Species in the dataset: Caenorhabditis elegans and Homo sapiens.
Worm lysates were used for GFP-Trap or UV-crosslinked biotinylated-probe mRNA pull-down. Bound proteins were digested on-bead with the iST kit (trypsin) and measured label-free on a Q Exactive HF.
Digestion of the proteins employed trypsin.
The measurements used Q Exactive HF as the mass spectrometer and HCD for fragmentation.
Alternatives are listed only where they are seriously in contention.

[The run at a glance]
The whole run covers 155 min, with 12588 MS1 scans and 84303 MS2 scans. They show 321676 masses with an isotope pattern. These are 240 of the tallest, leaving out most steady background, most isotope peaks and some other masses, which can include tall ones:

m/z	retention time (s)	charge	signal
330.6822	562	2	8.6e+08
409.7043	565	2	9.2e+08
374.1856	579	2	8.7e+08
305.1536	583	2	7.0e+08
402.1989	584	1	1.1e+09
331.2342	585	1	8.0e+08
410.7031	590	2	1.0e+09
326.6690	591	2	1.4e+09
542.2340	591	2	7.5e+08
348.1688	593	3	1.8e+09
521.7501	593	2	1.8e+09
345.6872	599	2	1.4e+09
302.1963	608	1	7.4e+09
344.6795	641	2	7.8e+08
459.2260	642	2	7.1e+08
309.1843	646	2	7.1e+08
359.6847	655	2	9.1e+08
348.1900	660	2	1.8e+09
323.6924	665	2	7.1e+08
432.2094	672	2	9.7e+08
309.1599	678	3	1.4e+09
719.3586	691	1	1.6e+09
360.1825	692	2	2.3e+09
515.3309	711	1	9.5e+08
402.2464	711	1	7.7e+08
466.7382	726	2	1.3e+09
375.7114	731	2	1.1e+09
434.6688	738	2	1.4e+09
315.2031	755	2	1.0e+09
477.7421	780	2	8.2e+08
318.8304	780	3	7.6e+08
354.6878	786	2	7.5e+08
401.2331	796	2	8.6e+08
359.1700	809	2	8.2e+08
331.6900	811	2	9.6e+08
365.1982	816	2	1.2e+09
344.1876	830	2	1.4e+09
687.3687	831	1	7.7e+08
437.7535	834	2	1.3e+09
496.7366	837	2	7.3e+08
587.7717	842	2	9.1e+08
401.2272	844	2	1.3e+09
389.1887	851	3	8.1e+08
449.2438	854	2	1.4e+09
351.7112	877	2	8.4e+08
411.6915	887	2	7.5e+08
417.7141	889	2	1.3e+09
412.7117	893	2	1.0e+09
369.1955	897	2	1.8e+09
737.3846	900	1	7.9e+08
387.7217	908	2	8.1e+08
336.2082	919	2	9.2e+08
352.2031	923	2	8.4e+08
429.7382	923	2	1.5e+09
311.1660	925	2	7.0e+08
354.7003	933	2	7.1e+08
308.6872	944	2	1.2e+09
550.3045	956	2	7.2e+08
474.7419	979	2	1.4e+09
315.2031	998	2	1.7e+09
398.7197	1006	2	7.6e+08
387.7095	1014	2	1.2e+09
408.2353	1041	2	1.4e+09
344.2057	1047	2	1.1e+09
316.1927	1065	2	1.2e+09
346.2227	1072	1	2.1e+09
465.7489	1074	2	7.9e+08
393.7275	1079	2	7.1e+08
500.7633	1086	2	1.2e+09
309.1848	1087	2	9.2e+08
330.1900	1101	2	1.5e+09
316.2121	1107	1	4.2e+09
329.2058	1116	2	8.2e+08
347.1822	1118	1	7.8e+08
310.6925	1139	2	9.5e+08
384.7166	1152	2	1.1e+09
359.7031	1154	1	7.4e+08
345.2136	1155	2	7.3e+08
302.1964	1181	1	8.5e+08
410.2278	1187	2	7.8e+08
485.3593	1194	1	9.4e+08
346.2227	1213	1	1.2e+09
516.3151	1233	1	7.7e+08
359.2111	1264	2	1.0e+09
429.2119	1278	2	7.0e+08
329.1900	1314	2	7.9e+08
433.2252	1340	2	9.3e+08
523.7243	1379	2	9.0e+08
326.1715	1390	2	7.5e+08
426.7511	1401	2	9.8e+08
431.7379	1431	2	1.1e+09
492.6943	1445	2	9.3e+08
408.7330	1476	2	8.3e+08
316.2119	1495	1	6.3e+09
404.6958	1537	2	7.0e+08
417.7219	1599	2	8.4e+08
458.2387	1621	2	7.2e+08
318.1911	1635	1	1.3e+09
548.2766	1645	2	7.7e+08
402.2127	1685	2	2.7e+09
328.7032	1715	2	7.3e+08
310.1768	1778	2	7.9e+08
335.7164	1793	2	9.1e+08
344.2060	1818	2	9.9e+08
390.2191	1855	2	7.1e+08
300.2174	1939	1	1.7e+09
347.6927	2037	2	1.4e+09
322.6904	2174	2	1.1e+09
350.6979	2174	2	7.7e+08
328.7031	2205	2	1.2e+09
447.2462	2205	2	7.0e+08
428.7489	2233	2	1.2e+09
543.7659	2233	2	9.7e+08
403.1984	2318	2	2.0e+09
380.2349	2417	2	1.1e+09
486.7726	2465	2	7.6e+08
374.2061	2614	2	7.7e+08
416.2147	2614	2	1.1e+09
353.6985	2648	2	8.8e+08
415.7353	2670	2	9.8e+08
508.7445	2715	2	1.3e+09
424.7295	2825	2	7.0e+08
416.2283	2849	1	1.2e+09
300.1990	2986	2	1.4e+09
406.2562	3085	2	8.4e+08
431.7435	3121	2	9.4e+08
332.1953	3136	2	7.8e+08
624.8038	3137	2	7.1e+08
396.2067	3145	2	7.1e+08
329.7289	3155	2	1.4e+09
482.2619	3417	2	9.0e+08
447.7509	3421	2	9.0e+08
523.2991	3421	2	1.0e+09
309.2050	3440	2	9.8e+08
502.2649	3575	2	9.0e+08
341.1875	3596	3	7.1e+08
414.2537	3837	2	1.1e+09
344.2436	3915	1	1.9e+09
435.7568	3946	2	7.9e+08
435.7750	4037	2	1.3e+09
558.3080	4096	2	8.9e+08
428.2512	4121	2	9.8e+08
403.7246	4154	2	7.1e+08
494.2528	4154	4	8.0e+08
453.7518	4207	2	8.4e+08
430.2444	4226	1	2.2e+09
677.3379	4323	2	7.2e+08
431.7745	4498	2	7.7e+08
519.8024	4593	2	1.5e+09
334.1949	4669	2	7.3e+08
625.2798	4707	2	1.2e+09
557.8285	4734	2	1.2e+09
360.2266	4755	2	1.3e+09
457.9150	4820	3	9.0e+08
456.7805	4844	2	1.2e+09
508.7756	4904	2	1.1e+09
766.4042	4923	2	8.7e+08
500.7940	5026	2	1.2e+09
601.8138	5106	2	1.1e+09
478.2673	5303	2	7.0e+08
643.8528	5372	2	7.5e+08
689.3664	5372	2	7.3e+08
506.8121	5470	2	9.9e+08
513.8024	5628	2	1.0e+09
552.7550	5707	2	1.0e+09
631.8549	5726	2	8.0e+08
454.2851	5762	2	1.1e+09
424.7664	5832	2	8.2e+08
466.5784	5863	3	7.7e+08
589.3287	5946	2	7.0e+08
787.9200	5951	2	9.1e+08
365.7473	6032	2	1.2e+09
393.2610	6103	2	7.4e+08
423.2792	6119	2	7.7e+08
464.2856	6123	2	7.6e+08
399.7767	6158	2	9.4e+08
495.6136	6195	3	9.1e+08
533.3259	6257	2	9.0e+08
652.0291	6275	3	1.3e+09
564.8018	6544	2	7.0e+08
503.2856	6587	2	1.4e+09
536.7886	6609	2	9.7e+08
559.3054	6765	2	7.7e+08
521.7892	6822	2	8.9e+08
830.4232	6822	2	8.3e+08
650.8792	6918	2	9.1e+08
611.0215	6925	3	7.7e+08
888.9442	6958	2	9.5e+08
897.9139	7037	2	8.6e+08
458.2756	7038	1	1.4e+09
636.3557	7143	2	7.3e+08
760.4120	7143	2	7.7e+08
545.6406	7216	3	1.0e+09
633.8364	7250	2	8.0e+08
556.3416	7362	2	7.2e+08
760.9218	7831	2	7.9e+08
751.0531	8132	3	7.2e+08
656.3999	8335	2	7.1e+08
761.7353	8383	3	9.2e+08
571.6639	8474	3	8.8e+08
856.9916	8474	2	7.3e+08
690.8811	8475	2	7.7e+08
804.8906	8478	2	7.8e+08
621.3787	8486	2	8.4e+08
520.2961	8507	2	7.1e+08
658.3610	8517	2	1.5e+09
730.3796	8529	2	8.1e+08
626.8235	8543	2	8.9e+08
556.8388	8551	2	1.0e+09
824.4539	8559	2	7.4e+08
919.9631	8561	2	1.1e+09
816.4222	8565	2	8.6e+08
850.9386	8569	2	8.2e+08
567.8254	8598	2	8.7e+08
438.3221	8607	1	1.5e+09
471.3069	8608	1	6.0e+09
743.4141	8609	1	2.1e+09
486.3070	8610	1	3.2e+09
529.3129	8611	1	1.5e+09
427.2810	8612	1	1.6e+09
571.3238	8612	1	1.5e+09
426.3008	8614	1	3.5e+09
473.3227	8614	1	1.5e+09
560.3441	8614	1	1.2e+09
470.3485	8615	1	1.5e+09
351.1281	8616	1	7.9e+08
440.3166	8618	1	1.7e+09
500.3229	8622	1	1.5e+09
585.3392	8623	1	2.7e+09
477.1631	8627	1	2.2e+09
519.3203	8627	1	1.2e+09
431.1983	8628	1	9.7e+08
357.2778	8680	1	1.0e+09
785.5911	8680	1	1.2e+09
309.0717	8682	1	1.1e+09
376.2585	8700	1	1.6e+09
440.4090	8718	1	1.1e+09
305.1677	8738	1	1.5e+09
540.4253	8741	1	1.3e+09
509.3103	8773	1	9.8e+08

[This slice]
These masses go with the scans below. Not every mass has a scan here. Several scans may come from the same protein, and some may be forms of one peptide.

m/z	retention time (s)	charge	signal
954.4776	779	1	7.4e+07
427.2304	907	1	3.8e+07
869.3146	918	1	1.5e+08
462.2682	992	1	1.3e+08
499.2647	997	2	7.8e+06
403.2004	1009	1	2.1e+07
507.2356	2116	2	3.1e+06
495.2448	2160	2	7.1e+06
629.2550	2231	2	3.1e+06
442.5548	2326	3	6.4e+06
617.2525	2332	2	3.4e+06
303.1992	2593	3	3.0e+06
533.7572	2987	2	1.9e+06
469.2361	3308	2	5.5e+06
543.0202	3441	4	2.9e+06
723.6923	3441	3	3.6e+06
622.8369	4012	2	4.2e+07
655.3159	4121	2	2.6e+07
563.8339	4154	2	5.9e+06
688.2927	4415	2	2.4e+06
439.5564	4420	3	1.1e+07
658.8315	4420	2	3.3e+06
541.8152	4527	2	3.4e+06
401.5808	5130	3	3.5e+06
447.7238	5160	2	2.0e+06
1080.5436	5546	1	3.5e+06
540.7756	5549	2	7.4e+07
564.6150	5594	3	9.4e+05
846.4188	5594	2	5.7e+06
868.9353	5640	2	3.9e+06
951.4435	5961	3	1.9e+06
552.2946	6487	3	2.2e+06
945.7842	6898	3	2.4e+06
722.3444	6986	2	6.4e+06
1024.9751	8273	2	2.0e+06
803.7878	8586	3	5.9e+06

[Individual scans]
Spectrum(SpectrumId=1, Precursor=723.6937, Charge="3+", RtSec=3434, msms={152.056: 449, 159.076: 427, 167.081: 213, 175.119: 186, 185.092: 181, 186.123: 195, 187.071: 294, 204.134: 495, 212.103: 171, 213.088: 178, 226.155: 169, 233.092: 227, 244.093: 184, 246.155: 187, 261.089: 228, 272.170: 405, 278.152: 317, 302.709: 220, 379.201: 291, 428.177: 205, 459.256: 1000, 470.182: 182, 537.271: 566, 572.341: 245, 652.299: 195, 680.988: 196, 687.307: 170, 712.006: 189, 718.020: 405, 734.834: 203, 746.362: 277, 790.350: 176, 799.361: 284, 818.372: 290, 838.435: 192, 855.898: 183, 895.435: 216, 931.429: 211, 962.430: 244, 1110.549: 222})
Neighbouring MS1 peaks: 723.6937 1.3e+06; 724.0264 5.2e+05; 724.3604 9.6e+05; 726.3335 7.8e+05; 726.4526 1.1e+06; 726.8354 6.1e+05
Interpretation: KPNEEYGLQGTNHELPGTGK - 0.90
Fragment annotation: 459.256: y_5; 204.134: y_2; 718.020: precursor-17^3; 818.372: b_7; 799.361: b_14^2; 572.341: y_6; 1110.549: y_11; 895.435: b_16-18^2; 734.834: b_13^2; 680.988: y_19^3; 186.123: y_2-18; 838.435: y_8; 855.898: b_15^2; 790.350: b_14-18^2; 226.155: b_2

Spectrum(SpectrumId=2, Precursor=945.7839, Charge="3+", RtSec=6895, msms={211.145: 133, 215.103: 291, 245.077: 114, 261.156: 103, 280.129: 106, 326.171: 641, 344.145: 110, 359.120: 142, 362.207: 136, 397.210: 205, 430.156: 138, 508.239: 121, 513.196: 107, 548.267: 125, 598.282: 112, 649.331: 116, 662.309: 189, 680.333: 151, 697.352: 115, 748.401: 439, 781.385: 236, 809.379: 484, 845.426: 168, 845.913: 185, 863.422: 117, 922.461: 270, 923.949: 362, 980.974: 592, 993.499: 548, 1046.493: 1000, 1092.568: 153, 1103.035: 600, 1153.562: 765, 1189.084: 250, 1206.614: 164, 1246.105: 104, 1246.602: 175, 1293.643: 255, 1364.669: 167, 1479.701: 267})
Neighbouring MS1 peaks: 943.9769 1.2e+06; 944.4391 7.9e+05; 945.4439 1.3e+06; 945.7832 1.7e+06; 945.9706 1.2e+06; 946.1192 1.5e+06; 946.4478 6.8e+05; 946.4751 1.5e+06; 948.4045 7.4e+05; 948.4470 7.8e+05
Interpretation: VDENATLMNGVETTGPARDDVPETFR with an M+1 precursor - 0.99
Fragment annotation: 1046.493: y_19^2; 1153.562: y_21^2; 326.171: VPE internal; 1103.035: y_20^2; 980.974: y_18^2; 748.401: y_6; 923.949: y_17^2; 215.103: b_2; 1189.084: y_22^2; 781.385: y_14^2; 845.913: y_15^2; 1246.602: y_23^2 isotope; 845.426: y_7-18; 680.333: y_12^2; 359.120: DEN internal; 430.156: DENA internal; 863.422: y_7; 649.331: y_5; 245.077: DE internal; 344.145: b_3; 1246.105: y_23^2

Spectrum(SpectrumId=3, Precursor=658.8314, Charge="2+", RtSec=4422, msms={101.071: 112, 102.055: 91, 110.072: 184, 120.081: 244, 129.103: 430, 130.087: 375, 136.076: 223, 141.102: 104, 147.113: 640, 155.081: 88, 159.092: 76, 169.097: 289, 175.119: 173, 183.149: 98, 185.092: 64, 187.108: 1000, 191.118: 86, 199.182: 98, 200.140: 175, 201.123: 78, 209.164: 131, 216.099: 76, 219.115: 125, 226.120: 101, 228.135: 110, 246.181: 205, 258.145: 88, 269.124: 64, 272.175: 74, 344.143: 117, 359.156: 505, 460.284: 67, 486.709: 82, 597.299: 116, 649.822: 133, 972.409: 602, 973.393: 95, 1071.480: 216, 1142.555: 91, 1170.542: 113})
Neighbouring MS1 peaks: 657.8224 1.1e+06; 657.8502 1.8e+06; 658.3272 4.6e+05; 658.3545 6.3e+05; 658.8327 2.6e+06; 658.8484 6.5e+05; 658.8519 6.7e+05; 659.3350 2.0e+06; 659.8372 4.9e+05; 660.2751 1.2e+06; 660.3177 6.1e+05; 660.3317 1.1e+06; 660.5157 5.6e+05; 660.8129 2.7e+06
Interpretation: ERVPDMEDVVK - 0.99
Fragment annotation: 147.113: y_1; 972.409: b_8; 129.103: y_1-18; 130.087: y_1-17; 1071.480: b_9; 246.181: y_2; 649.822: precursor-18^2; 344.143: EDV internal; 597.299: b_5; 1170.542: b_10; 102.055: a_1; 1142.555: a_10; 486.709: b_8^2; 269.124: b_2-17

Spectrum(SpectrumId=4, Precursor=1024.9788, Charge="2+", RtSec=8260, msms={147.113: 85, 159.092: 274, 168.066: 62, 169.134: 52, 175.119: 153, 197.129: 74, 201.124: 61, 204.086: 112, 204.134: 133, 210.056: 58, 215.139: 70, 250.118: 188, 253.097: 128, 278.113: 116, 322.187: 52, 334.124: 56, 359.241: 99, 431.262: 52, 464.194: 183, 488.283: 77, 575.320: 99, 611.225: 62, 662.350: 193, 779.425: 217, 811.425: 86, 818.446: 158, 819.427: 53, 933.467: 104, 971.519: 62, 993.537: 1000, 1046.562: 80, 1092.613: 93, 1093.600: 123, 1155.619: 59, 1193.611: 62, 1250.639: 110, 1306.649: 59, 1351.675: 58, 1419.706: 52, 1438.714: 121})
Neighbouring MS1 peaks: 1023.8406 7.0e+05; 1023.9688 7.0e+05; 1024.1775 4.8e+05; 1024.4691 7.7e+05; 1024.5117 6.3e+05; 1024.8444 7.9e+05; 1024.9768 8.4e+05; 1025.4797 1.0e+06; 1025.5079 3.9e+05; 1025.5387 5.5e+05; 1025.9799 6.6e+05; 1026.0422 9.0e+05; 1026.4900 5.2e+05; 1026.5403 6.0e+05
Interpretation: NYWM(+15.99)STGFLDGVSSGGGIGK - 0.99
Fragment annotation: 159.092: W immonium; 662.350: y_8; 250.118: a_2; 464.194: b_3; 818.446: y_10; 204.134: y_2; 1438.714: y_16; 278.113: b_2; 1250.639: y_14; 933.467: y_11; 575.320: y_7; 147.113: y_1; 1046.562: y_12; 488.283: y_6; 1193.611: y_13; 611.225: b_4; 1351.675: y_15; 334.124: WM(+15.99) internal; 431.262: y_5

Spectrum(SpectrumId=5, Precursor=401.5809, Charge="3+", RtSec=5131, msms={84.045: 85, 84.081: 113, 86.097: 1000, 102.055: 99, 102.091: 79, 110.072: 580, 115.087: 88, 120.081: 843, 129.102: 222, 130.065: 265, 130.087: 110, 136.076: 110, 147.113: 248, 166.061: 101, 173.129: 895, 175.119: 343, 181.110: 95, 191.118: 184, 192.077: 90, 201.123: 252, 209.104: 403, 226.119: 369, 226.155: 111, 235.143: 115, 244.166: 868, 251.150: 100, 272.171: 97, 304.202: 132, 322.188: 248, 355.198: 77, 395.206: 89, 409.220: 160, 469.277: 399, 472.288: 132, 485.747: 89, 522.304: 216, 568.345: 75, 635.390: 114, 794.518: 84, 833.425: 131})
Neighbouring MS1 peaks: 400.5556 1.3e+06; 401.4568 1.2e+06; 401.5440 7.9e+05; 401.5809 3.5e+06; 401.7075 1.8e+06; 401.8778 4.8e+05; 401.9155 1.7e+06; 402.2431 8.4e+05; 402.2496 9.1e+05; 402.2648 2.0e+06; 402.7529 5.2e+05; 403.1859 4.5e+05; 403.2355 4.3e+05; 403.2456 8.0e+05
Interpretation: SLAHLLVPQPK - 0.99
Fragment annotation: 86.097: L/I immonium; 173.129: a_2; 244.166: y_2; 110.072: H immonium; 209.104: AH internal; 469.277: y_4; 226.119: PQ internal; 201.123: b_2; 322.188: LAH internal; 147.113: y_1; 129.102: y_1-18; 522.304: b_5; 409.220: b_4; 235.143: y_4^2; 635.390: b_6; 84.081: K-17 immonium; 226.155: y_2-18; 130.087: y_1-17; 251.150: HL internal; 181.110: AH-28 internal; 84.045: Q-17 immonium; 794.518: y_7; 355.198: y_3-17; 568.345: y_5

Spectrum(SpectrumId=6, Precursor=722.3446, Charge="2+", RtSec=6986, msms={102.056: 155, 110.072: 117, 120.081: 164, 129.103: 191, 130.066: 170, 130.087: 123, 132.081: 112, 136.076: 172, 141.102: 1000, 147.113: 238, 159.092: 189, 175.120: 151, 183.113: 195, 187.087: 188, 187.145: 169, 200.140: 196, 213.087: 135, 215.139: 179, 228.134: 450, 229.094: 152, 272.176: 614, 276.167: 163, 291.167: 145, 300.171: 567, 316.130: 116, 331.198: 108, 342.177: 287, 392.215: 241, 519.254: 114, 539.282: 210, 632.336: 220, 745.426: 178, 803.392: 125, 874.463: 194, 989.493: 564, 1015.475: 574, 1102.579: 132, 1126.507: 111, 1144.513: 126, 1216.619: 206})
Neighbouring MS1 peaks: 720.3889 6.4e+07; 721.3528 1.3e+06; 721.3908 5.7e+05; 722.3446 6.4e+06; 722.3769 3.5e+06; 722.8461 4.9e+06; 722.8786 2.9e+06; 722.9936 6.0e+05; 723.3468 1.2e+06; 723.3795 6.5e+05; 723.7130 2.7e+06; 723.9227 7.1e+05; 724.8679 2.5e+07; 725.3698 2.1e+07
Interpretation: IWEPDTYFTSGK - 0.99
Fragment annotation: 272.176: a_2; 1015.475: y_9; 300.171: b_2; 392.215: y_4; 147.113: y_1; 539.282: y_5; 129.103: y_1-18; 159.092: W immonium; 136.076: Y immonium; 120.081: F immonium; 102.056: E immonium; 291.167: y_3; 1144.513: y_10; 803.392: y_7; 130.087: y_1-17; 1126.507: y_10-18
Likely interfering peptide: INNIDEILNETR (2+), giving 175.120: y_1; 228.134: b_2; 276.167: y_2; 342.177: b_3; 519.254: y_4; 632.336: y_5; 745.426: y_6; 874.463: y_7; 989.493: y_8; 1102.579: y_9; 1216.619: y_10

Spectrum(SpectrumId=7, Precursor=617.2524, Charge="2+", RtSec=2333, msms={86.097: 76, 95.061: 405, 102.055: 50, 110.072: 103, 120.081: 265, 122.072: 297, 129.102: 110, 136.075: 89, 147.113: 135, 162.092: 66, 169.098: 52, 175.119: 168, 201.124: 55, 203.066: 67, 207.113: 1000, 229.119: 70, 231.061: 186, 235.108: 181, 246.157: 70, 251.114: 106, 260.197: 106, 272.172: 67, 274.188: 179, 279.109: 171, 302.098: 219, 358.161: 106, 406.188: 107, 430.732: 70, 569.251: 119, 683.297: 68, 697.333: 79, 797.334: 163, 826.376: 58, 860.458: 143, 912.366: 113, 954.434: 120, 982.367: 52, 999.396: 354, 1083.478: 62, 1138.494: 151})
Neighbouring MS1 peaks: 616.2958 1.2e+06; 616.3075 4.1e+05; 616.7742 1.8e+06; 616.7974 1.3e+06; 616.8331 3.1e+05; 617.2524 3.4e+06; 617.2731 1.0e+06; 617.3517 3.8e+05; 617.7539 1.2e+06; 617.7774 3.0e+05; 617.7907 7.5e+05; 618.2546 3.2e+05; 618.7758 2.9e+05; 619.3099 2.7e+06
Interpretation: SFSDNNYC(+57.02)RA - 0.99
Fragment annotation: 207.113: a_2; 999.396: y_8; 120.081: F immonium; 235.108: b_2; 797.334: y_6; 569.251: y_4; 912.366: y_7; 406.188: y_3; 136.075: Y immonium; 246.157: y_2; 683.297: y_5; 203.066: SD internal; 982.367: y_8-17

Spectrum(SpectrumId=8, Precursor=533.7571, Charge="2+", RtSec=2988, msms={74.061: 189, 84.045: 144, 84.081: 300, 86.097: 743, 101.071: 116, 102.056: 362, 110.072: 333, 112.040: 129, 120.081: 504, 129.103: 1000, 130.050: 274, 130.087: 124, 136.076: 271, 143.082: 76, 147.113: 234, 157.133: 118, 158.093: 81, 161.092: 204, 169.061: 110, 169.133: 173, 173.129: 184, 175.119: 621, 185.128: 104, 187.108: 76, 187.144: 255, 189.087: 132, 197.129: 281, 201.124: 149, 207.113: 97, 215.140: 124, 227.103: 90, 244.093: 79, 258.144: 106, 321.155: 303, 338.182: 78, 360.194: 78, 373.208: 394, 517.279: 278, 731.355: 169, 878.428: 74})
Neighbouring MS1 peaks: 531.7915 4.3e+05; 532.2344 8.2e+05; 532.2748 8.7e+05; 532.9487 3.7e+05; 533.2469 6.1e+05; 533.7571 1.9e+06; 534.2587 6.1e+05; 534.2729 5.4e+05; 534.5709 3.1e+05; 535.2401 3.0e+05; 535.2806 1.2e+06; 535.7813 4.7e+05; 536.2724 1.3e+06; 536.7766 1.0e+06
Interpretation: TSFGSVDPEK - 0.90
Fragment annotation: 129.103: y_1-18; 120.081: F immonium; 373.208: y_3; 102.056: E immonium; 84.081: K-17 immonium; 147.113: y_1; 161.092: a_2; 74.061: a_1; 731.355: y_7; 84.045: E-18 immonium; 189.087: b_2; 130.087: y_1-17; 258.144: y_2-18; 878.428: y_8

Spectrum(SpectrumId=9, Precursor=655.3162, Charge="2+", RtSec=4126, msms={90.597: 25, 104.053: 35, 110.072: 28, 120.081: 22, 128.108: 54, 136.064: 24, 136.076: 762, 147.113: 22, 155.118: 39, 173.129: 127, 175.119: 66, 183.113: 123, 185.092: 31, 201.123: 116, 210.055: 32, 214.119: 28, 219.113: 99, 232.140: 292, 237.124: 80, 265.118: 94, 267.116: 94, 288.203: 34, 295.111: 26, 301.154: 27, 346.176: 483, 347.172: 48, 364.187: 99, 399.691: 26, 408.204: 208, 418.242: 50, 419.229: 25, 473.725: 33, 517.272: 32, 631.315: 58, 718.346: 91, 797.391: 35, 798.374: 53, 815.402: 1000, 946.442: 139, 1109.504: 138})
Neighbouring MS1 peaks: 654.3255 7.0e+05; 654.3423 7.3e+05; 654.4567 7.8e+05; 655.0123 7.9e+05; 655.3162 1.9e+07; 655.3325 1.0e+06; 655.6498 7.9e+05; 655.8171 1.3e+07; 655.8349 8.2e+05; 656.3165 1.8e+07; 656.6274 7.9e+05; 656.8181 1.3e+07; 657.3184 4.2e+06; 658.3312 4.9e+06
Interpretation: VTYMPSNGIDGR - 0.99
Fragment annotation: 815.402: y_8; 136.076: Y immonium; 346.176: b_3-18; 232.140: y_2; 408.204: y_8^2; 946.442: y_9; 1109.504: y_10; 173.129: a_2; 183.113: b_2-18; 201.123: b_2; 364.187: b_3; 267.116: YM-28 internal; 265.118: TY internal; 718.346: y_7; 237.124: TY-28 internal; 175.119: y_1; 631.315: y_6; 798.374: y_8-17; 797.391: y_8-18; 104.053: M immonium; 473.725: y_9^2; 517.272: y_5; 185.092: PS internal; 399.691: y_8-17^2; 295.111: YM internal

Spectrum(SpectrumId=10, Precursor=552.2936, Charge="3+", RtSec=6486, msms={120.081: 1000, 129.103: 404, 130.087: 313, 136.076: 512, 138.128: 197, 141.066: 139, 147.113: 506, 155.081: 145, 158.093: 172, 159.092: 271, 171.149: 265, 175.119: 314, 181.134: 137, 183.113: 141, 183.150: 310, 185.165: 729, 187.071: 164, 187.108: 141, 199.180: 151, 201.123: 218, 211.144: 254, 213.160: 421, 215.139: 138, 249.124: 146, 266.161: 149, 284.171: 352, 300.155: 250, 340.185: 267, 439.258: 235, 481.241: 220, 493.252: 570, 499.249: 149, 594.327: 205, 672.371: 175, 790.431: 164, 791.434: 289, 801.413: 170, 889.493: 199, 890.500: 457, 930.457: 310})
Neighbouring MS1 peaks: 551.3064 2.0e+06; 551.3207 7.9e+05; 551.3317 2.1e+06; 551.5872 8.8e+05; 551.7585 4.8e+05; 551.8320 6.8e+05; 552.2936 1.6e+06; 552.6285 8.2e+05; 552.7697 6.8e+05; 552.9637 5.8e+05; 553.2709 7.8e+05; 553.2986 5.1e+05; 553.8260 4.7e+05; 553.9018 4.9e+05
Interpretation: QAIDALIEESSTIHK - 0.90
Fragment annotation: 147.113: y_1; 129.103: y_1-18; 284.171: y_2; 130.087: y_1-17; 930.457: y_8; 300.155: AID internal; 481.241: b_5-18; 594.327: b_6-18; 672.371: y_6; 801.413: y_7; 266.161: y_2-18; 499.249: b_5

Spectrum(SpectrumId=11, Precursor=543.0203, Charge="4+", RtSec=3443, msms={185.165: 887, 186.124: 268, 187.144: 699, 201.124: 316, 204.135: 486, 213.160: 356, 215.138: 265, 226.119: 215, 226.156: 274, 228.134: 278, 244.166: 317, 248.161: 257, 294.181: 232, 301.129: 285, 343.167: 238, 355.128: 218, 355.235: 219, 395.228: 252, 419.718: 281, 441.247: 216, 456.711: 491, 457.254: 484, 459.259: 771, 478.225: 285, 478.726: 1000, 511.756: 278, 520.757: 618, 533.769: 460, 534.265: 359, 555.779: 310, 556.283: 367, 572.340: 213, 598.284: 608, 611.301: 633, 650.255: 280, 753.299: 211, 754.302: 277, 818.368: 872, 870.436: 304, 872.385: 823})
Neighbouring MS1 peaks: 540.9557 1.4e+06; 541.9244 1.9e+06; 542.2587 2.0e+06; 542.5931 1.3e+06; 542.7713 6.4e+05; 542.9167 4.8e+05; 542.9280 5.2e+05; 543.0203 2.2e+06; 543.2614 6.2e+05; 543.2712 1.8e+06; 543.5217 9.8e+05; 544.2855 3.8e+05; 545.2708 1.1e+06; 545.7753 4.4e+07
Same neutral mass as scan 1, at another charge and at about the same time. Shared peaks include scan 1's b_2, b_7, y_2, y_5 and y_6.
Interpretation: KPNEEYGLQGTNHELPGTGK - 0.90
Fragment annotation: 818.368: b_7; 459.259: y_5; 611.301: y_12-17^2; 598.284: b_5; 204.135: y_2; 556.283: y_11^2 isotope; 555.779: y_11^2; 419.718: y_8^2; 226.156: b_2; 186.124: y_2-18; 441.247: y_5-18; 226.119: b_4-18^2; 572.340: y_6

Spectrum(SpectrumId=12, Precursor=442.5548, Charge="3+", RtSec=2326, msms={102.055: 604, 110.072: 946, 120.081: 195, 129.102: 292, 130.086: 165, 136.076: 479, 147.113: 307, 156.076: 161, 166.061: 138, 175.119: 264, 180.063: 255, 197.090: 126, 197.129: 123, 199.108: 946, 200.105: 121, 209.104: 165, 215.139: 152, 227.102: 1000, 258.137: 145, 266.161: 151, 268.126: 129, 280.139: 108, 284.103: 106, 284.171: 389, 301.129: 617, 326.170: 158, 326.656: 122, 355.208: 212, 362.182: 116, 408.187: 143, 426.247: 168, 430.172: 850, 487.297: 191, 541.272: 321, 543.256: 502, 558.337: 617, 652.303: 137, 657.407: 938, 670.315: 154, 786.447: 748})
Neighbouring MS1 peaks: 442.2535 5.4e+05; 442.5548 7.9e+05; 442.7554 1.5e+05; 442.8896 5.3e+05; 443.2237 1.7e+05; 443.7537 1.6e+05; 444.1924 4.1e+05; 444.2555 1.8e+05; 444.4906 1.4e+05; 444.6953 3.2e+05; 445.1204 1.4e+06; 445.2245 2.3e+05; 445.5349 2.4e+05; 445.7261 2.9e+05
Interpretation: YHELLEDAAHK - 0.99
Fragment annotation: 110.072: H immonium; 430.172: b_3; 301.129: b_2; 102.055: E immonium; 543.256: b_4; 136.076: Y immonium; 284.171: y_2; 541.272: y_5; 147.113: y_1; 129.102: y_1-18; 355.208: y_3; 426.247: y_4; 130.086: y_1-17; 670.315: y_6; 266.161: y_2-18; 652.303: y_6-18; 326.656: y_6-18^2; 280.139: AAH internal

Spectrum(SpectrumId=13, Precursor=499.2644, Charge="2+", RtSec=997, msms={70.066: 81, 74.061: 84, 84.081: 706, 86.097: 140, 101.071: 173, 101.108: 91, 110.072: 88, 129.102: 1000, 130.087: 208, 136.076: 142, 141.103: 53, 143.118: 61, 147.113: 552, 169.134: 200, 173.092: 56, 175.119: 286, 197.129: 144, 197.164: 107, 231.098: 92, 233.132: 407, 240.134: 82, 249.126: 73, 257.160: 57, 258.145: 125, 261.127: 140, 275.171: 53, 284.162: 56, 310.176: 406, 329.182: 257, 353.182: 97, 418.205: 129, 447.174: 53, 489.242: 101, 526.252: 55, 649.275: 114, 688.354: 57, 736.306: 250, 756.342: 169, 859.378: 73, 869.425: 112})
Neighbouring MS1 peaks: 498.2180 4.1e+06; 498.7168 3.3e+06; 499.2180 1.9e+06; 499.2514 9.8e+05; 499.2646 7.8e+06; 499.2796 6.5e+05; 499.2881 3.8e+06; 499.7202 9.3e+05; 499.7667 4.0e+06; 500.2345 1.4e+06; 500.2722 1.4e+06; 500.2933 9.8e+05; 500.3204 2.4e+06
Interpretation: KLTETDYK - 0.99
Fragment annotation: 129.102: y_1-18; 84.081: K-17 immonium; 147.113: y_1; 310.176: y_2; 130.087: y_1-17; 756.342: y_6; 136.076: Y immonium; 86.097: L/I immonium; 869.425: y_7; 101.108: a_1; 74.061: T immonium; 688.354: b_6; 526.252: y_4; 447.174: TETD internal

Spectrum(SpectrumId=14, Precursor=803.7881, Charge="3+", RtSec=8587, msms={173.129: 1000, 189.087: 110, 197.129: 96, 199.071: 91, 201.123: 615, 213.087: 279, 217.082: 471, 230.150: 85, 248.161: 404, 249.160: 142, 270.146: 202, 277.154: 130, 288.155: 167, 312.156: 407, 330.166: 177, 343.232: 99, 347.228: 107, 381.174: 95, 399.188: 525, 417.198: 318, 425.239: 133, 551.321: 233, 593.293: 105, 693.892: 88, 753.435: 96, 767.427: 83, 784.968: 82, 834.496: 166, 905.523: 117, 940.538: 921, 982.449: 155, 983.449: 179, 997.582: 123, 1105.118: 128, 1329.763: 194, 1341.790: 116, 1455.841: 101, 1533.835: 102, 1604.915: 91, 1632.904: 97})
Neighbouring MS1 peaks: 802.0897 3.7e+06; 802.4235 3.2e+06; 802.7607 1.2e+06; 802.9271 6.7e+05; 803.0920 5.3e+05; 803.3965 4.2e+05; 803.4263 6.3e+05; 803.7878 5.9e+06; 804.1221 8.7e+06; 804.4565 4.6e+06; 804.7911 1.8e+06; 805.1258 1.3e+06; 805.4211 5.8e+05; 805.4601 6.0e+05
Interpretation: SISEIPDVINPLRPVLDGFVTK - 0.99
Fragment annotation: 173.129: a_2; 940.538: y_17^2; 201.123: b_2; 399.188: b_4-18; 217.082: SE internal; 312.156: PDV internal; 248.161: y_2; 417.198: b_4; 213.087: PD internal; 551.321: y_5; 270.146: b_3-18; 330.166: ISE internal; 288.155: b_3; 834.496: y_15^2; 425.239: IPDV internal; 1105.118: y_20^2; 1341.790: y_12; 189.087: SE-28 internal; 347.228: y_3; 1455.841: y_13; 197.129: PV internal; 199.071: SE-18 internal; 230.150: y_2-18; 784.968: y_14^2

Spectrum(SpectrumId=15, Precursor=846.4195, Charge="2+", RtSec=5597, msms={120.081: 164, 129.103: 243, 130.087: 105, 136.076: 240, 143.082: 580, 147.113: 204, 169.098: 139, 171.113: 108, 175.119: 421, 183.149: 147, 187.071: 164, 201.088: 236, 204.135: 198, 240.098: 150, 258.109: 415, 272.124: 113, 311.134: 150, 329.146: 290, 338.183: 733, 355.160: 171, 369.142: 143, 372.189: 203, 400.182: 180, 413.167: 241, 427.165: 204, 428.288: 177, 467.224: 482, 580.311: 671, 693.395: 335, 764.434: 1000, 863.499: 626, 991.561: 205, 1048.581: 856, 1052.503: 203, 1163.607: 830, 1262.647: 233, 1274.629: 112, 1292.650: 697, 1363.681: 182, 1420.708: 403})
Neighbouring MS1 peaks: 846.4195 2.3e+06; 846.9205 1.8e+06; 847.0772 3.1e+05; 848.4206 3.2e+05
Interpretation: LGGDSPLSENGLNYAGK - 0.90
Fragment annotation: 129.103: y_1-18; 136.076: Y immonium; 1262.647: y_12; 147.113: y_1; 1052.503: y_10; 204.135: y_2; 171.113: b_2; 130.087: y_1-17
Likely interfering peptide: AAEGAENGQVAIIEYR (2+), giving 143.082: b_2; 175.119: y_1; 272.124: b_3; 329.146: b_4; 338.183: y_2; 400.182: b_5; 467.224: y_3; 580.311: y_4; 693.395: y_5; 764.434: y_6; 863.499: y_7; 991.561: y_8; 1048.581: y_9

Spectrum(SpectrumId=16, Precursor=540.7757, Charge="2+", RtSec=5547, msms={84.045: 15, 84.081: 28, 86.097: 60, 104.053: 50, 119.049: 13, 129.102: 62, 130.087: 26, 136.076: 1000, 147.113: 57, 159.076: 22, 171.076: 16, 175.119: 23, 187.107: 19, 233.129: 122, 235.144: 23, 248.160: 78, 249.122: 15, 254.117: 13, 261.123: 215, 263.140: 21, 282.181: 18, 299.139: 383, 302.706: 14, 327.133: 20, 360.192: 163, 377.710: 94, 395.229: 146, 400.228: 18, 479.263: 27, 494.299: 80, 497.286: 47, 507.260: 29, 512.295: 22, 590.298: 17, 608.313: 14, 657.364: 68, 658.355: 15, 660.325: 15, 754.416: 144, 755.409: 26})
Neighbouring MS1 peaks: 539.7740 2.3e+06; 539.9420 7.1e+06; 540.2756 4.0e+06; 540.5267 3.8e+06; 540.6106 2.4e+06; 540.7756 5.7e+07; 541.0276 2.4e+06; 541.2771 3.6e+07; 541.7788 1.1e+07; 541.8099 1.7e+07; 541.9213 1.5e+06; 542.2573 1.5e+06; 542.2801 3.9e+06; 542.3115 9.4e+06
Interpretation: YYPYVFTK - 0.99
Fragment annotation: 136.076: Y immonium; 299.139: a_2; 261.123: YP internal; 360.192: PYV internal; 395.229: y_3; 754.416: y_6; 233.129: YP-28 internal; 377.710: y_6^2; 494.299: y_4; 248.160: y_2; 657.364: y_5; 129.102: y_1-18; 147.113: y_1; 507.260: PYVF internal; 84.081: K-17 immonium; 130.087: y_1-17; 235.144: YV-28 internal; 263.140: YV internal; 327.133: b_2; 249.122: FT internal; 608.313: PYVFT internal

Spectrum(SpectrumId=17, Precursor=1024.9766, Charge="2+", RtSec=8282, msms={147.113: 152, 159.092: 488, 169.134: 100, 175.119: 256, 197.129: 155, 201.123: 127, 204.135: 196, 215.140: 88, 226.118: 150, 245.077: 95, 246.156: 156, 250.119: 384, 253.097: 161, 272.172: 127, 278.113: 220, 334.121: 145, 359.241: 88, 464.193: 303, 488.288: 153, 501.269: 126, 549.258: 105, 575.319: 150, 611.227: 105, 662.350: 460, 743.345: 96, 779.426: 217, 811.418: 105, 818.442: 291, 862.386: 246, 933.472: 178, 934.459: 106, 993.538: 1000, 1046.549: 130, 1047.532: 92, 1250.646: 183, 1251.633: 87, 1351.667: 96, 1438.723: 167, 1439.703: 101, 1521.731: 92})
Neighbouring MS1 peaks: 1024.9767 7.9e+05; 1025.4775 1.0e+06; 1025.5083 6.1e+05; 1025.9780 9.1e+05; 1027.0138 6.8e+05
Same precursor as scan 4 and at about the same time. The peaks in common include scan 4's y_7, y_8, y_10, y_11, y_12, y_14, y_15 and y_16.
Interpretation: NYWM(+15.99)STGFLDGVSSGGGIGK - 0.99
Fragment annotation: 159.092: W immonium; 662.350: y_8; 250.119: a_2; 464.193: b_3; 818.442: y_10; 278.113: b_2; 204.135: y_2; 1250.646: y_14; 933.472: y_11; 1438.723: y_16; 488.288: y_6; 147.113: y_1; 575.319: y_7; 334.121: WM(+15.99) internal; 1046.549: y_12; 611.227: b_4; 1351.667: y_15

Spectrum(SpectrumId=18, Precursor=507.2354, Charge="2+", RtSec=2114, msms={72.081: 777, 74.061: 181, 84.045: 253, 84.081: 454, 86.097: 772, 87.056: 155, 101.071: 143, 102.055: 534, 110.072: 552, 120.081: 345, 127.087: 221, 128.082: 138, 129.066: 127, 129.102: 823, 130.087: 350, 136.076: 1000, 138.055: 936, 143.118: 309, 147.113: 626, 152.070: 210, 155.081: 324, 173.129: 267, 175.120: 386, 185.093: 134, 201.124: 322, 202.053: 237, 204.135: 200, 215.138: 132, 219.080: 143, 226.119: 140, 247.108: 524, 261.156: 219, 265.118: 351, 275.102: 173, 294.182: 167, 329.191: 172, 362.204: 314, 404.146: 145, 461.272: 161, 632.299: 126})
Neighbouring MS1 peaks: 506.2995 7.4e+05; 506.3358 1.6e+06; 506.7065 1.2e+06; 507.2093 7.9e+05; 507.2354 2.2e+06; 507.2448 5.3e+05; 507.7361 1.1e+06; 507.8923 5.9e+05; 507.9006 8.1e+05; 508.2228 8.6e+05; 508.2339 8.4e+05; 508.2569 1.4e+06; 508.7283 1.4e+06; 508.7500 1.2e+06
Interpretation: EYEMVTNK - 0.99
Fragment annotation: 136.076: Y immonium; 129.102: y_1-18; 72.081: V immonium; 147.113: y_1; 102.055: a_1; 84.081: K-17 immonium; 265.118: a_2; 130.087: y_1-17; 362.204: y_3; 84.045: E-18 immonium; 261.156: y_2; 74.061: T immonium; 275.102: b_2-18; 461.272: y_4; 87.056: N immonium; 404.146: b_3-18

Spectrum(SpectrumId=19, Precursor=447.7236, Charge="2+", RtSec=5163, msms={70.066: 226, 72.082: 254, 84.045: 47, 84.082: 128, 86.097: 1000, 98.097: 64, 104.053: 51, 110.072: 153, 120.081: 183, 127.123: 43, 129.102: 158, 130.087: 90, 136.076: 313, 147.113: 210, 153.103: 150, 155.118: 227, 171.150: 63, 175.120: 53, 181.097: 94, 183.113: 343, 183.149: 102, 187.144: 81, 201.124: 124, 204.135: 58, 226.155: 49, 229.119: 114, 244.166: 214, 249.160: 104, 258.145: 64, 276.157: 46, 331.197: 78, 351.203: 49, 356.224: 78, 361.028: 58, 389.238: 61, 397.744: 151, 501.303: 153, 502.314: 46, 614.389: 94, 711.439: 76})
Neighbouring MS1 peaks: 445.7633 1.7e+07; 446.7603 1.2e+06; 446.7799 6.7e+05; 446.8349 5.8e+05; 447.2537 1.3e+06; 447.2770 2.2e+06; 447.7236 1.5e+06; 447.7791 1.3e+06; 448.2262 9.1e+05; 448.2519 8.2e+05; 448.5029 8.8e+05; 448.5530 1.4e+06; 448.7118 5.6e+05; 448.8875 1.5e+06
Interpretation: LDMSPFGK - 0.98
Fragment annotation: 86.097: L/I immonium; 70.066: P immonium; 147.113: y_1; 120.081: F immonium; 129.102: y_1-18; 84.082: K-17 immonium; 201.124: a_2; 229.119: b_2; 130.087: y_1-17; 204.135: y_2; 104.053: M immonium; 351.203: y_3

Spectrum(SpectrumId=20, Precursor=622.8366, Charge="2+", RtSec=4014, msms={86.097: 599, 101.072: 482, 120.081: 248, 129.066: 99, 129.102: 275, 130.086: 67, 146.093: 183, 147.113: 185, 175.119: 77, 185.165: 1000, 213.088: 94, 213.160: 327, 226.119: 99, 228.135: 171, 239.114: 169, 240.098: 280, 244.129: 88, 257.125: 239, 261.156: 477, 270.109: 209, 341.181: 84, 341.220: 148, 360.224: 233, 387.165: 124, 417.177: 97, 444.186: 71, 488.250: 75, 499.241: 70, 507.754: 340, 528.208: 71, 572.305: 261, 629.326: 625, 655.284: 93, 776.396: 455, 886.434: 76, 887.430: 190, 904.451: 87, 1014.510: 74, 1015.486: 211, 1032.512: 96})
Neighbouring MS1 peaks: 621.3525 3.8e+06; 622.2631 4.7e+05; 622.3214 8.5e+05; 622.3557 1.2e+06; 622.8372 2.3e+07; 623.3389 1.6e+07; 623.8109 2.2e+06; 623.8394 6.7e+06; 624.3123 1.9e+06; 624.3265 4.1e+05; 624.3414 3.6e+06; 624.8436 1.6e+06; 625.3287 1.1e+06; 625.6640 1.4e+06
Interpretation: LVQQFGPDVNK - 0.99
Fragment annotation: 185.165: a_2; 629.326: y_6; 86.097: L/I immonium; 101.072: Q immonium; 261.156: y_2; 776.396: y_7; 507.754: y_9-18^2; 213.160: b_2; 129.102: y_1-18; 572.305: y_5; 120.081: F immonium; 257.125: QQ internal; 360.224: y_3; 1015.486: y_9-17; 270.109: GPD internal; 887.430: y_8-17; 147.113: y_1; 228.135: VQ internal; 341.220: b_3; 417.177: FGPD internal; 1032.512: y_9; 213.088: PD internal; 244.129: y_2-17; 904.451: y_8; 1014.510: y_9-18; 130.086: y_1-17

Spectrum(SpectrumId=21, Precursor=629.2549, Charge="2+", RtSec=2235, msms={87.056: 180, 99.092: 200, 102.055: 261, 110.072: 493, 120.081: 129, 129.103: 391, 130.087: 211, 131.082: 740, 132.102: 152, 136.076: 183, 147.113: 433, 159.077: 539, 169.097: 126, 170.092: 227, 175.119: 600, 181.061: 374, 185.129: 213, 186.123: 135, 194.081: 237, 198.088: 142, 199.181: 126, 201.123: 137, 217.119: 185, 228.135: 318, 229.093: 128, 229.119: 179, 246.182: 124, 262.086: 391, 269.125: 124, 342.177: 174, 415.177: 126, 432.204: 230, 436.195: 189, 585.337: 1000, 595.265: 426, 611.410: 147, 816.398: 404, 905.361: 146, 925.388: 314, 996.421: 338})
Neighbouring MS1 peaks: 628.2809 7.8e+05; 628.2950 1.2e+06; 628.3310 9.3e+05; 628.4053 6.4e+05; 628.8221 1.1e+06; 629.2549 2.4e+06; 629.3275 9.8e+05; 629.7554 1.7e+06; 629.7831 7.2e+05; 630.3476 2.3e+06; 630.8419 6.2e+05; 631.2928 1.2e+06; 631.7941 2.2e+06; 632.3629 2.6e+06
Interpretation: NM(+15.99)AGSADYPC(+57.02)R - 0.99
Fragment annotation: 175.119: y_1; 595.265: y_4; 262.086: b_2; 996.421: y_9; 925.388: y_8; 432.204: y_3; 136.076: Y immonium; 87.056: a_1; 198.088: b_2-64; 415.177: y_3-17; 269.125: b_3-64

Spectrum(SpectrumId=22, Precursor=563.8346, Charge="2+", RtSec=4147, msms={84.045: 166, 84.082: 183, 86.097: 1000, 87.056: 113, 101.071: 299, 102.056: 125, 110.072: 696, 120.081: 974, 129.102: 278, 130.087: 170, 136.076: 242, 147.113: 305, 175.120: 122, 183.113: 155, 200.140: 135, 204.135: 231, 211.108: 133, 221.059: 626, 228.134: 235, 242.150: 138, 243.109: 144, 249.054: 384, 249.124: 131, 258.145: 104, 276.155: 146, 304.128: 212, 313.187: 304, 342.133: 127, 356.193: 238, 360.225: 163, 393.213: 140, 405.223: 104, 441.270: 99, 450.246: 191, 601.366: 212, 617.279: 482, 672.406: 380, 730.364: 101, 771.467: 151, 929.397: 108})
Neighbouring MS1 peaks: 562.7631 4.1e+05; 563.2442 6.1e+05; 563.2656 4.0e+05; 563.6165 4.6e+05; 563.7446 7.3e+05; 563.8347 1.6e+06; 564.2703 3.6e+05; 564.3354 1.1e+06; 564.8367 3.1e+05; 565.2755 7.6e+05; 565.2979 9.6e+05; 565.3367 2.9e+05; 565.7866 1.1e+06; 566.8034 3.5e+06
Interpretation: LNQVAAGLGVGK - 0.99
Fragment annotation: 86.097: L/I immonium; 672.406: y_8; 147.113: y_1; 313.187: AAGL internal; 101.071: Q immonium; 129.102: y_1-18; 356.193: b_3; 228.134: b_2; 204.135: y_2; 601.366: y_7; 84.082: K-17 immonium; 130.087: y_1-17; 84.045: Q-17 immonium; 360.225: y_4; 771.467: y_9; 242.150: VAA internal; 200.140: a_2; 211.108: b_2-17; 87.056: N immonium

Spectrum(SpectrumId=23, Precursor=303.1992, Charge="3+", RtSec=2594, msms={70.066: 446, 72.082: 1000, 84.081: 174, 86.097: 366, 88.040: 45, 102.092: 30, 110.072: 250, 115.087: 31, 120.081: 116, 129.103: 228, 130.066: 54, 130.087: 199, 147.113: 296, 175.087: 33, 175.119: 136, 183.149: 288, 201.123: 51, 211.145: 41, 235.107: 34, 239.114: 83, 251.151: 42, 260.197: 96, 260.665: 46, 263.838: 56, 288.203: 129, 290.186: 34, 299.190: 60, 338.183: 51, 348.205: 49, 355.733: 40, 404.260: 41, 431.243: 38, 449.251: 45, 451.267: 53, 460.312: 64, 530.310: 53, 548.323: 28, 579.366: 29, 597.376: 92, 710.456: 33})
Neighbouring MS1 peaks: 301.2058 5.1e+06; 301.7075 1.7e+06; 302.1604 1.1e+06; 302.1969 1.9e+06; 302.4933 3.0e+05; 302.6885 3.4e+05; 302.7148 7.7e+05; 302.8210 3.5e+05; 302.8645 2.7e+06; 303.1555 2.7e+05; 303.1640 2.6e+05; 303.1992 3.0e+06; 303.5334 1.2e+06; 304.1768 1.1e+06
Interpretation: VPLHTVIK with an M+1 precursor - 0.95
Fragment annotation: 72.082: V immonium; 70.066: P immonium; 86.097: L/I immonium; 147.113: y_1; 183.149: PL-28 internal; 110.072: H immonium; 129.103: y_1-18; 130.087: y_1-17; 84.081: K-17 immonium; 260.197: y_2; 597.376: y_5; 239.114: HT internal; 460.312: y_4; 299.190: y_5^2; 530.310: b_5-18; 451.267: LHTV internal; 338.183: HTV internal; 201.123: TV internal; 348.205: PLH internal; 449.251: PLHT internal; 251.151: LH internal; 404.260: y_7^2; 211.145: PL internal; 355.733: y_6^2; 290.186: y_5-18^2; 710.456: y_6; 579.366: y_5-18; 548.323: b_5

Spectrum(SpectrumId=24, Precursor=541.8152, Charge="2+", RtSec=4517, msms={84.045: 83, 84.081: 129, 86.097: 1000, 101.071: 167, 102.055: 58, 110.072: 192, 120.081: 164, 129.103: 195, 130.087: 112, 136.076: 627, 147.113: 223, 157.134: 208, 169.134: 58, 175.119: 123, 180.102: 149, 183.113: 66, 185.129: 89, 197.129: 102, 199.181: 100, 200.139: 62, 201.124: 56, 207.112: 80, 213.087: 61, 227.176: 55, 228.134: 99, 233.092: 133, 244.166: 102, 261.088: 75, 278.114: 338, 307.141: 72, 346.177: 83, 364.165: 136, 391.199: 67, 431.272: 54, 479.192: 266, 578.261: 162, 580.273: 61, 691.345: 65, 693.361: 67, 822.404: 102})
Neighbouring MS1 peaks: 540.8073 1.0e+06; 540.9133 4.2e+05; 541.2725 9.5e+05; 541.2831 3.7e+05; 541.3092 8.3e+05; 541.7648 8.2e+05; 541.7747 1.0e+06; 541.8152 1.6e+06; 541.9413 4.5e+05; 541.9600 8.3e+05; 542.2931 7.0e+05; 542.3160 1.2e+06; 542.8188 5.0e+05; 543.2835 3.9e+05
Interpretation: LAQILNDAPK - 0.90
Fragment annotation: 86.097: L/I immonium; 147.113: y_1; 157.134: a_2; 129.103: y_1-18; 101.071: Q immonium; 84.081: K-17 immonium; 130.087: y_1-17; 244.166: y_2; 185.129: b_2; 84.045: Q-17 immonium

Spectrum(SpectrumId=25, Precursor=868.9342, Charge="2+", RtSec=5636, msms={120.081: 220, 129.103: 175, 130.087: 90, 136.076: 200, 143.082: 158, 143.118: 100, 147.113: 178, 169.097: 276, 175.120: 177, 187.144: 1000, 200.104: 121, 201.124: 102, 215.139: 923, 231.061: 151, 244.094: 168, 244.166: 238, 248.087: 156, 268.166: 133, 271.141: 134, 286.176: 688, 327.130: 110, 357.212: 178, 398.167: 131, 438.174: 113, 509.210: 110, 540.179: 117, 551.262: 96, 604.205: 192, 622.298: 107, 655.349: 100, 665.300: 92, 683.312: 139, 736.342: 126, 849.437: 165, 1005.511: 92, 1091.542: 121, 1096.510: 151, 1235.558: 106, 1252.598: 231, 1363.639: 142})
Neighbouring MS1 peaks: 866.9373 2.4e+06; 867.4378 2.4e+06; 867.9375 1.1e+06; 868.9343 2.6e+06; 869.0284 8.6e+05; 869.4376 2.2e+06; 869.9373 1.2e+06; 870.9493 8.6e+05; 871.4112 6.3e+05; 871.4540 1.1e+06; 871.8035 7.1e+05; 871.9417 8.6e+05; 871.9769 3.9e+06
Interpretation: TLAAQGVNIADHNALND - 0.90
Fragment annotation: 187.144: a_2; 215.139: b_2; 286.176: b_3; 1252.598: y_12; 357.212: b_4; 143.082: AA internal; 248.087: y_2; 1096.510: y_10; 231.061: y_2-17; 1363.639: y_13-17; 683.312: y_6; 271.141: AAQ internal; 268.166: b_3-18; 200.104: AQ internal; 438.174: ADHN internal; 1235.558: y_12-17; 665.300: y_6-18

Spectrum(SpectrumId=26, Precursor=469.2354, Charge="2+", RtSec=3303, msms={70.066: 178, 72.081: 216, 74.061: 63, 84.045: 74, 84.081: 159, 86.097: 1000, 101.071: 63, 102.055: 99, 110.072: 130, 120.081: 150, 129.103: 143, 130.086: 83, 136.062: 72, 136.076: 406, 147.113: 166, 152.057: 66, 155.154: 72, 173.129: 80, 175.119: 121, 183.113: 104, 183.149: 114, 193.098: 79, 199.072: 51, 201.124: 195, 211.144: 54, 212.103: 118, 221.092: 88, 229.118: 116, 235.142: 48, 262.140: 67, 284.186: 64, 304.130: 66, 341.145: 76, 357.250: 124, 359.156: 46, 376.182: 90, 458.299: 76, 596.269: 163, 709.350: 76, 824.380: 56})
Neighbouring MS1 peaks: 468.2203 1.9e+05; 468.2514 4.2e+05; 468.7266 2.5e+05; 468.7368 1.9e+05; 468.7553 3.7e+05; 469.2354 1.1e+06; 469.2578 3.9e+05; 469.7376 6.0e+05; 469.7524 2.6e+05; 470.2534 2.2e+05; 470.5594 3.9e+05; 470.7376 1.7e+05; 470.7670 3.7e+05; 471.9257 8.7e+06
Interpretation: LDIGYNDK - 0.99
Fragment annotation: 86.097: L/I immonium; 136.076: Y immonium; 201.124: a_2; 147.113: y_1; 596.269: y_5; 84.081: K-17 immonium; 129.103: y_1-18; 229.118: b_2; 376.182: y_3; 221.092: GY internal; 130.086: y_1-17; 193.098: GY-28 internal; 709.350: y_6; 262.140: y_2; 824.380: y_7; 359.156: y_3-17

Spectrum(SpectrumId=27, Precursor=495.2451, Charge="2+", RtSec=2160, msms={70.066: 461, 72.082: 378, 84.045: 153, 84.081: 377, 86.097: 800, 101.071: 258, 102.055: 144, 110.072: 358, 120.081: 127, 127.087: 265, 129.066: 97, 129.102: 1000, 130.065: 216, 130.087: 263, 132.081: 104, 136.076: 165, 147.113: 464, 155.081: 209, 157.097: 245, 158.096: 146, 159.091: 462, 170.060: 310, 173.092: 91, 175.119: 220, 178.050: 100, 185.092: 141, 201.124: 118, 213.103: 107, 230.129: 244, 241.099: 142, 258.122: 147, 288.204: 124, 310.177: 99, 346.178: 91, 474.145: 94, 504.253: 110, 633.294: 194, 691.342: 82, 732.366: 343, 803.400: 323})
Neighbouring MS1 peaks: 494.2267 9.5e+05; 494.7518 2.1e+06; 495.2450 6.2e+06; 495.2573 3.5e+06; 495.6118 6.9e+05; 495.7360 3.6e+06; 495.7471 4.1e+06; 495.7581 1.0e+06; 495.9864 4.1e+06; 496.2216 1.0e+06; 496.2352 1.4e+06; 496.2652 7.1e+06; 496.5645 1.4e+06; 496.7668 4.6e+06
Interpretation: WAVENNTR - 0.99
Fragment annotation: 159.091: W immonium; 72.082: V immonium; 732.366: y_6; 803.400: y_7; 230.129: a_2; 175.119: y_1; 633.294: y_5; 84.045: E-18 immonium; 258.122: b_2; 158.096: y_1-17; 102.055: E immonium; 504.253: y_4

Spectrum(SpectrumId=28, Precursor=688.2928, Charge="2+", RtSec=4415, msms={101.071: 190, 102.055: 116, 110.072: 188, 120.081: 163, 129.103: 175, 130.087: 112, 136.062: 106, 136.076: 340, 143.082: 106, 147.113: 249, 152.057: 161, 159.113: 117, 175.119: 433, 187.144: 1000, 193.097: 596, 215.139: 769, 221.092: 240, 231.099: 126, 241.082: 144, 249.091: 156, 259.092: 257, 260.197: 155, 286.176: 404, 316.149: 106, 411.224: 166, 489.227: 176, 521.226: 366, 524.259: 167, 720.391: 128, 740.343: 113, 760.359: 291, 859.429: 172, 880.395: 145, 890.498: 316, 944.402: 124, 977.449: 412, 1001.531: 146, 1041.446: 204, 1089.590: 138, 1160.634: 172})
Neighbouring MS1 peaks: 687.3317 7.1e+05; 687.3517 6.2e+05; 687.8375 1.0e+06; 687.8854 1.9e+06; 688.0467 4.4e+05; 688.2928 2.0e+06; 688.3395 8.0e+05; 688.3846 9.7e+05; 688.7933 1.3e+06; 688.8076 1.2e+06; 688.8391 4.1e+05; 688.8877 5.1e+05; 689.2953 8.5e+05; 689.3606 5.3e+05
Interpretation: no peptide assigned

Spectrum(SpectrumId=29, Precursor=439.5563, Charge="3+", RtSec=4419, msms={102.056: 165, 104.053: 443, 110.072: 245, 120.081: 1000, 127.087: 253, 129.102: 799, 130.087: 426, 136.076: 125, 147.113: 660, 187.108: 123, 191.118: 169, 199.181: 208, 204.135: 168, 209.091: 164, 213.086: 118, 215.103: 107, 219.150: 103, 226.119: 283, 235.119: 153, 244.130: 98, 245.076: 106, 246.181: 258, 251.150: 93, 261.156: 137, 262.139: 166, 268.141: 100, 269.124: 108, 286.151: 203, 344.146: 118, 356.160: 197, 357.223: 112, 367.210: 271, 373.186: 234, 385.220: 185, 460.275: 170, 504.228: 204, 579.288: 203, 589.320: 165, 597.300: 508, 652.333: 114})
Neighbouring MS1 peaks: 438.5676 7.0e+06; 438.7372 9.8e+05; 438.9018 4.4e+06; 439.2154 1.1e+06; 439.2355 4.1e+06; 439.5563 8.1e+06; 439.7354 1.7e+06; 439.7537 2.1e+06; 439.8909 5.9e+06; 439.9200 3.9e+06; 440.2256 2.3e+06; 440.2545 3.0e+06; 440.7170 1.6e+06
Same neutral mass as scan 3, in a different charge state and at about the same time. The peaks in common include that scan's b_5, y_1 and y_2.
Interpretation: ERVPDMEDVVK - 0.99
Fragment annotation: 129.102: y_1-18; 147.113: y_1; 597.300: b_5; 104.053: M immonium; 130.087: y_1-17; 367.210: b_3-18; 246.181: y_2; 286.151: b_2; 579.288: b_5-18; 356.160: b_6-17^2; 385.220: b_3; 460.275: y_4; 589.320: y_5; 102.056: a_1; 187.108: DV-28 internal; 213.086: PD internal; 344.146: EDV internal; 357.223: a_3; 269.124: b_2-17; 215.103: DV internal; 245.076: ED internal; 268.141: b_2-18

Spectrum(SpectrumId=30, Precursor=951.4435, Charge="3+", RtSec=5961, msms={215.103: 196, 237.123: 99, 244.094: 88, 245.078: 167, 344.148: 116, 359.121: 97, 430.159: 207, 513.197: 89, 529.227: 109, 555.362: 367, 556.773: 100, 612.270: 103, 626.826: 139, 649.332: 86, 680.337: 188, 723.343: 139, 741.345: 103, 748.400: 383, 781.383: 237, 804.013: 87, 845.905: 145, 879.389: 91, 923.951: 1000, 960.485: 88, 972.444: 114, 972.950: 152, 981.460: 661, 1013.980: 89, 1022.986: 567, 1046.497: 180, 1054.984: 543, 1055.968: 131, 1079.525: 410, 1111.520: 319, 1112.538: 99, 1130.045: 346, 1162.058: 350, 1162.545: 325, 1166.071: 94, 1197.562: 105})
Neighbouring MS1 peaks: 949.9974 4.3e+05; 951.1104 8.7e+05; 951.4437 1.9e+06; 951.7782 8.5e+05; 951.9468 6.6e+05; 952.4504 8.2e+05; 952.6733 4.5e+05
Interpretation: VDENATLM(+15.99)N(+0.98)GVETTGPARDDVPETFR with an M+1 precursor - 0.90
Fragment annotation: 923.951: y_17^2; 981.460: y_18^2; 1022.986: y_19-64^2; 1054.984: y_19^2; 1079.525: y_20-64^2; 748.400: y_6; 1162.058: y_21^2; 1130.045: y_21-64^2; 1111.520: y_20^2; 781.383: y_14^2; 430.159: DENA internal; 215.103: b_2; 680.337: y_12^2; 245.078: DE internal; 972.950: y_18-17^2; 845.905: y_15^2; 344.148: b_3; 529.227: b_5; 1197.562: y_22^2; 612.270: b_6-18; 359.121: DEN internal; 244.094: EN internal; 649.332: y_5

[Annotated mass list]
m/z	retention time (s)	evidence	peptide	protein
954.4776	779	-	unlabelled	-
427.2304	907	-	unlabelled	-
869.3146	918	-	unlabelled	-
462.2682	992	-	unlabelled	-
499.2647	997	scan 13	KLTETDYK	Transmembrane 9 superfamily member (U4PRX8)
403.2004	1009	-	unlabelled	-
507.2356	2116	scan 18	EYEMVTNK	Dimethylglycine dehydrogenase, mitochondrial (A0A486WWC6)
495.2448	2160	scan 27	WAVENNTR	GP-PDE domain-containing protein (Q9UAW8)
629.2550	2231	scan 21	NM(+15.99)AGSADYPC(+57.02)R	Transmembrane 9 superfamily member (U4PRX8)
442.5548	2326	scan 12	YHELLEDAAHK	clu-1
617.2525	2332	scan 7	SFSDNNYC(+57.02)RA	DUF19 domain-containing protein (O17891)
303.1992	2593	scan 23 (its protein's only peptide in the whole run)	VPLHTVIK with an M+1 precursor	pfkb-1.1 (rests on one peptide)
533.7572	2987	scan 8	TSFGSVDPEK	fdps-1
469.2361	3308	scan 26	LDIGYNDK	Transmembrane 9 superfamily member (U4PRX8)
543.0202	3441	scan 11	KPNEEYGLQGTNHELPGTGK	cisd-3.1
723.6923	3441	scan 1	KPNEEYGLQGTNHELPGTGK	cisd-3.1
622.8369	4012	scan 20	LVQQFGPDVNK	famh-136
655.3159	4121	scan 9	VTYMPSNGIDGR	nkb-1
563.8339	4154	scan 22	LNQVAAGLGVGK	npp-1
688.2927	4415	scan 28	unlabelled	-
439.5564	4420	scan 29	ERVPDMEDVVK	GP-PDE domain-containing protein (Q9UAW8)
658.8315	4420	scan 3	ERVPDMEDVVK	GP-PDE domain-containing protein (Q9UAW8)
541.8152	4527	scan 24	LAQILNDAPK	npp-1
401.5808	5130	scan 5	SLAHLLVPQPK	clu-1
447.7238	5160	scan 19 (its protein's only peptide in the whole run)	LDMSPFGK	ZZ-type domain-containing protein (Q19107) (rests on one peptide)
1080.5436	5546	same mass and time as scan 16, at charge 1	YYPYVFTK	nkb-1
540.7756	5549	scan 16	YYPYVFTK	nkb-1
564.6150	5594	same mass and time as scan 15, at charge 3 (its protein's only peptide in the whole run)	LGGDSPLSENGLNYAGK	pfkb-1.1 (rests on one peptide)
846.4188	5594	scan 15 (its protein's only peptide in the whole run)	LGGDSPLSENGLNYAGK	pfkb-1.1 (rests on one peptide)
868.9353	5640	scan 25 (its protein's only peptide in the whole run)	TLAAQGVNIADHNALND	coa-6 (rests on one peptide)
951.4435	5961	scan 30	VDENATLM(+15.99)N(+0.98)GVETTGPARDDVPETFR with an M+1 precursor	nkb-1
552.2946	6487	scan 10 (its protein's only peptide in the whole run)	QAIDALIEESSTIHK	Winged helix-turn-helix domain-containing protein (H2L0A6) (rests on one peptide)
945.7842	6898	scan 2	VDENATLMNGVETTGPARDDVPETFR with an M+1 precursor	nkb-1
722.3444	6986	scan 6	IWEPDTYFTSGK	lgc-34
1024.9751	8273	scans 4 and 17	NYWM(+15.99)STGFLDGVSSGGGIGK	Dimethylglycine dehydrogenase, mitochondrial (A0A486WWC6)
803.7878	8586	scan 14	SISEIPDVINPLRPVLDGFVTK	fdps-1

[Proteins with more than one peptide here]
- Scans 2, 9, 16 and 30: 3 peptides of Sodium/potassium-transporting ATPase subunit beta-1 (nkb-1, Q93235). These scans cover residues 5-30 and 242-261 of its 320 residues.
- Scans 3, 27 and 29: 2 peptides of GP-PDE domain-containing protein (CELE_T12B3.3, Q9UAW8). These scans cover residues 158-176 of its 356 residues.
- Scans 4, 17 and 18: 2 peptides of Dimethylglycine dehydrogenase, mitochondrial (CELE_Y37E3.17, A0A486WWC6). These scans cover residues 375-394 and 496-503 of its 840 residues.
- Scans 5 and 12: 2 peptides of Clustered mitochondria protein homolog (clu-1, P34466). These scans cover residues 194-204 and 516-526 of its 1247 residues.
- Scans 8 and 14: 2 peptides of Farnesyl pyrophosphate synthase (fdps-1, O62336). These scans cover residues 285-294 and 325-346 of its 352 residues.
- Scans 13, 21 and 26: 3 peptides of Transmembrane 9 superfamily member (CELE_Y41D4A.4, U4PRX8). These scans cover residues 100-107, 152-159 and 410-420 of its 589 residues.
- Scans 15 and 23: 2 peptides of 6-phosphofructo-2-kinase domain-containing protein (pfkb-1.1, Q9N590). These scans cover residues 265-281 and 415-422 of its 450 residues.
- Scans 22 and 24: 2 peptides of Nucleoporin Nup54 alpha-helical domain-containing protein (npp-1, Q9U3B9). These scans cover residues 279-290 and 400-409 of its 639 residues.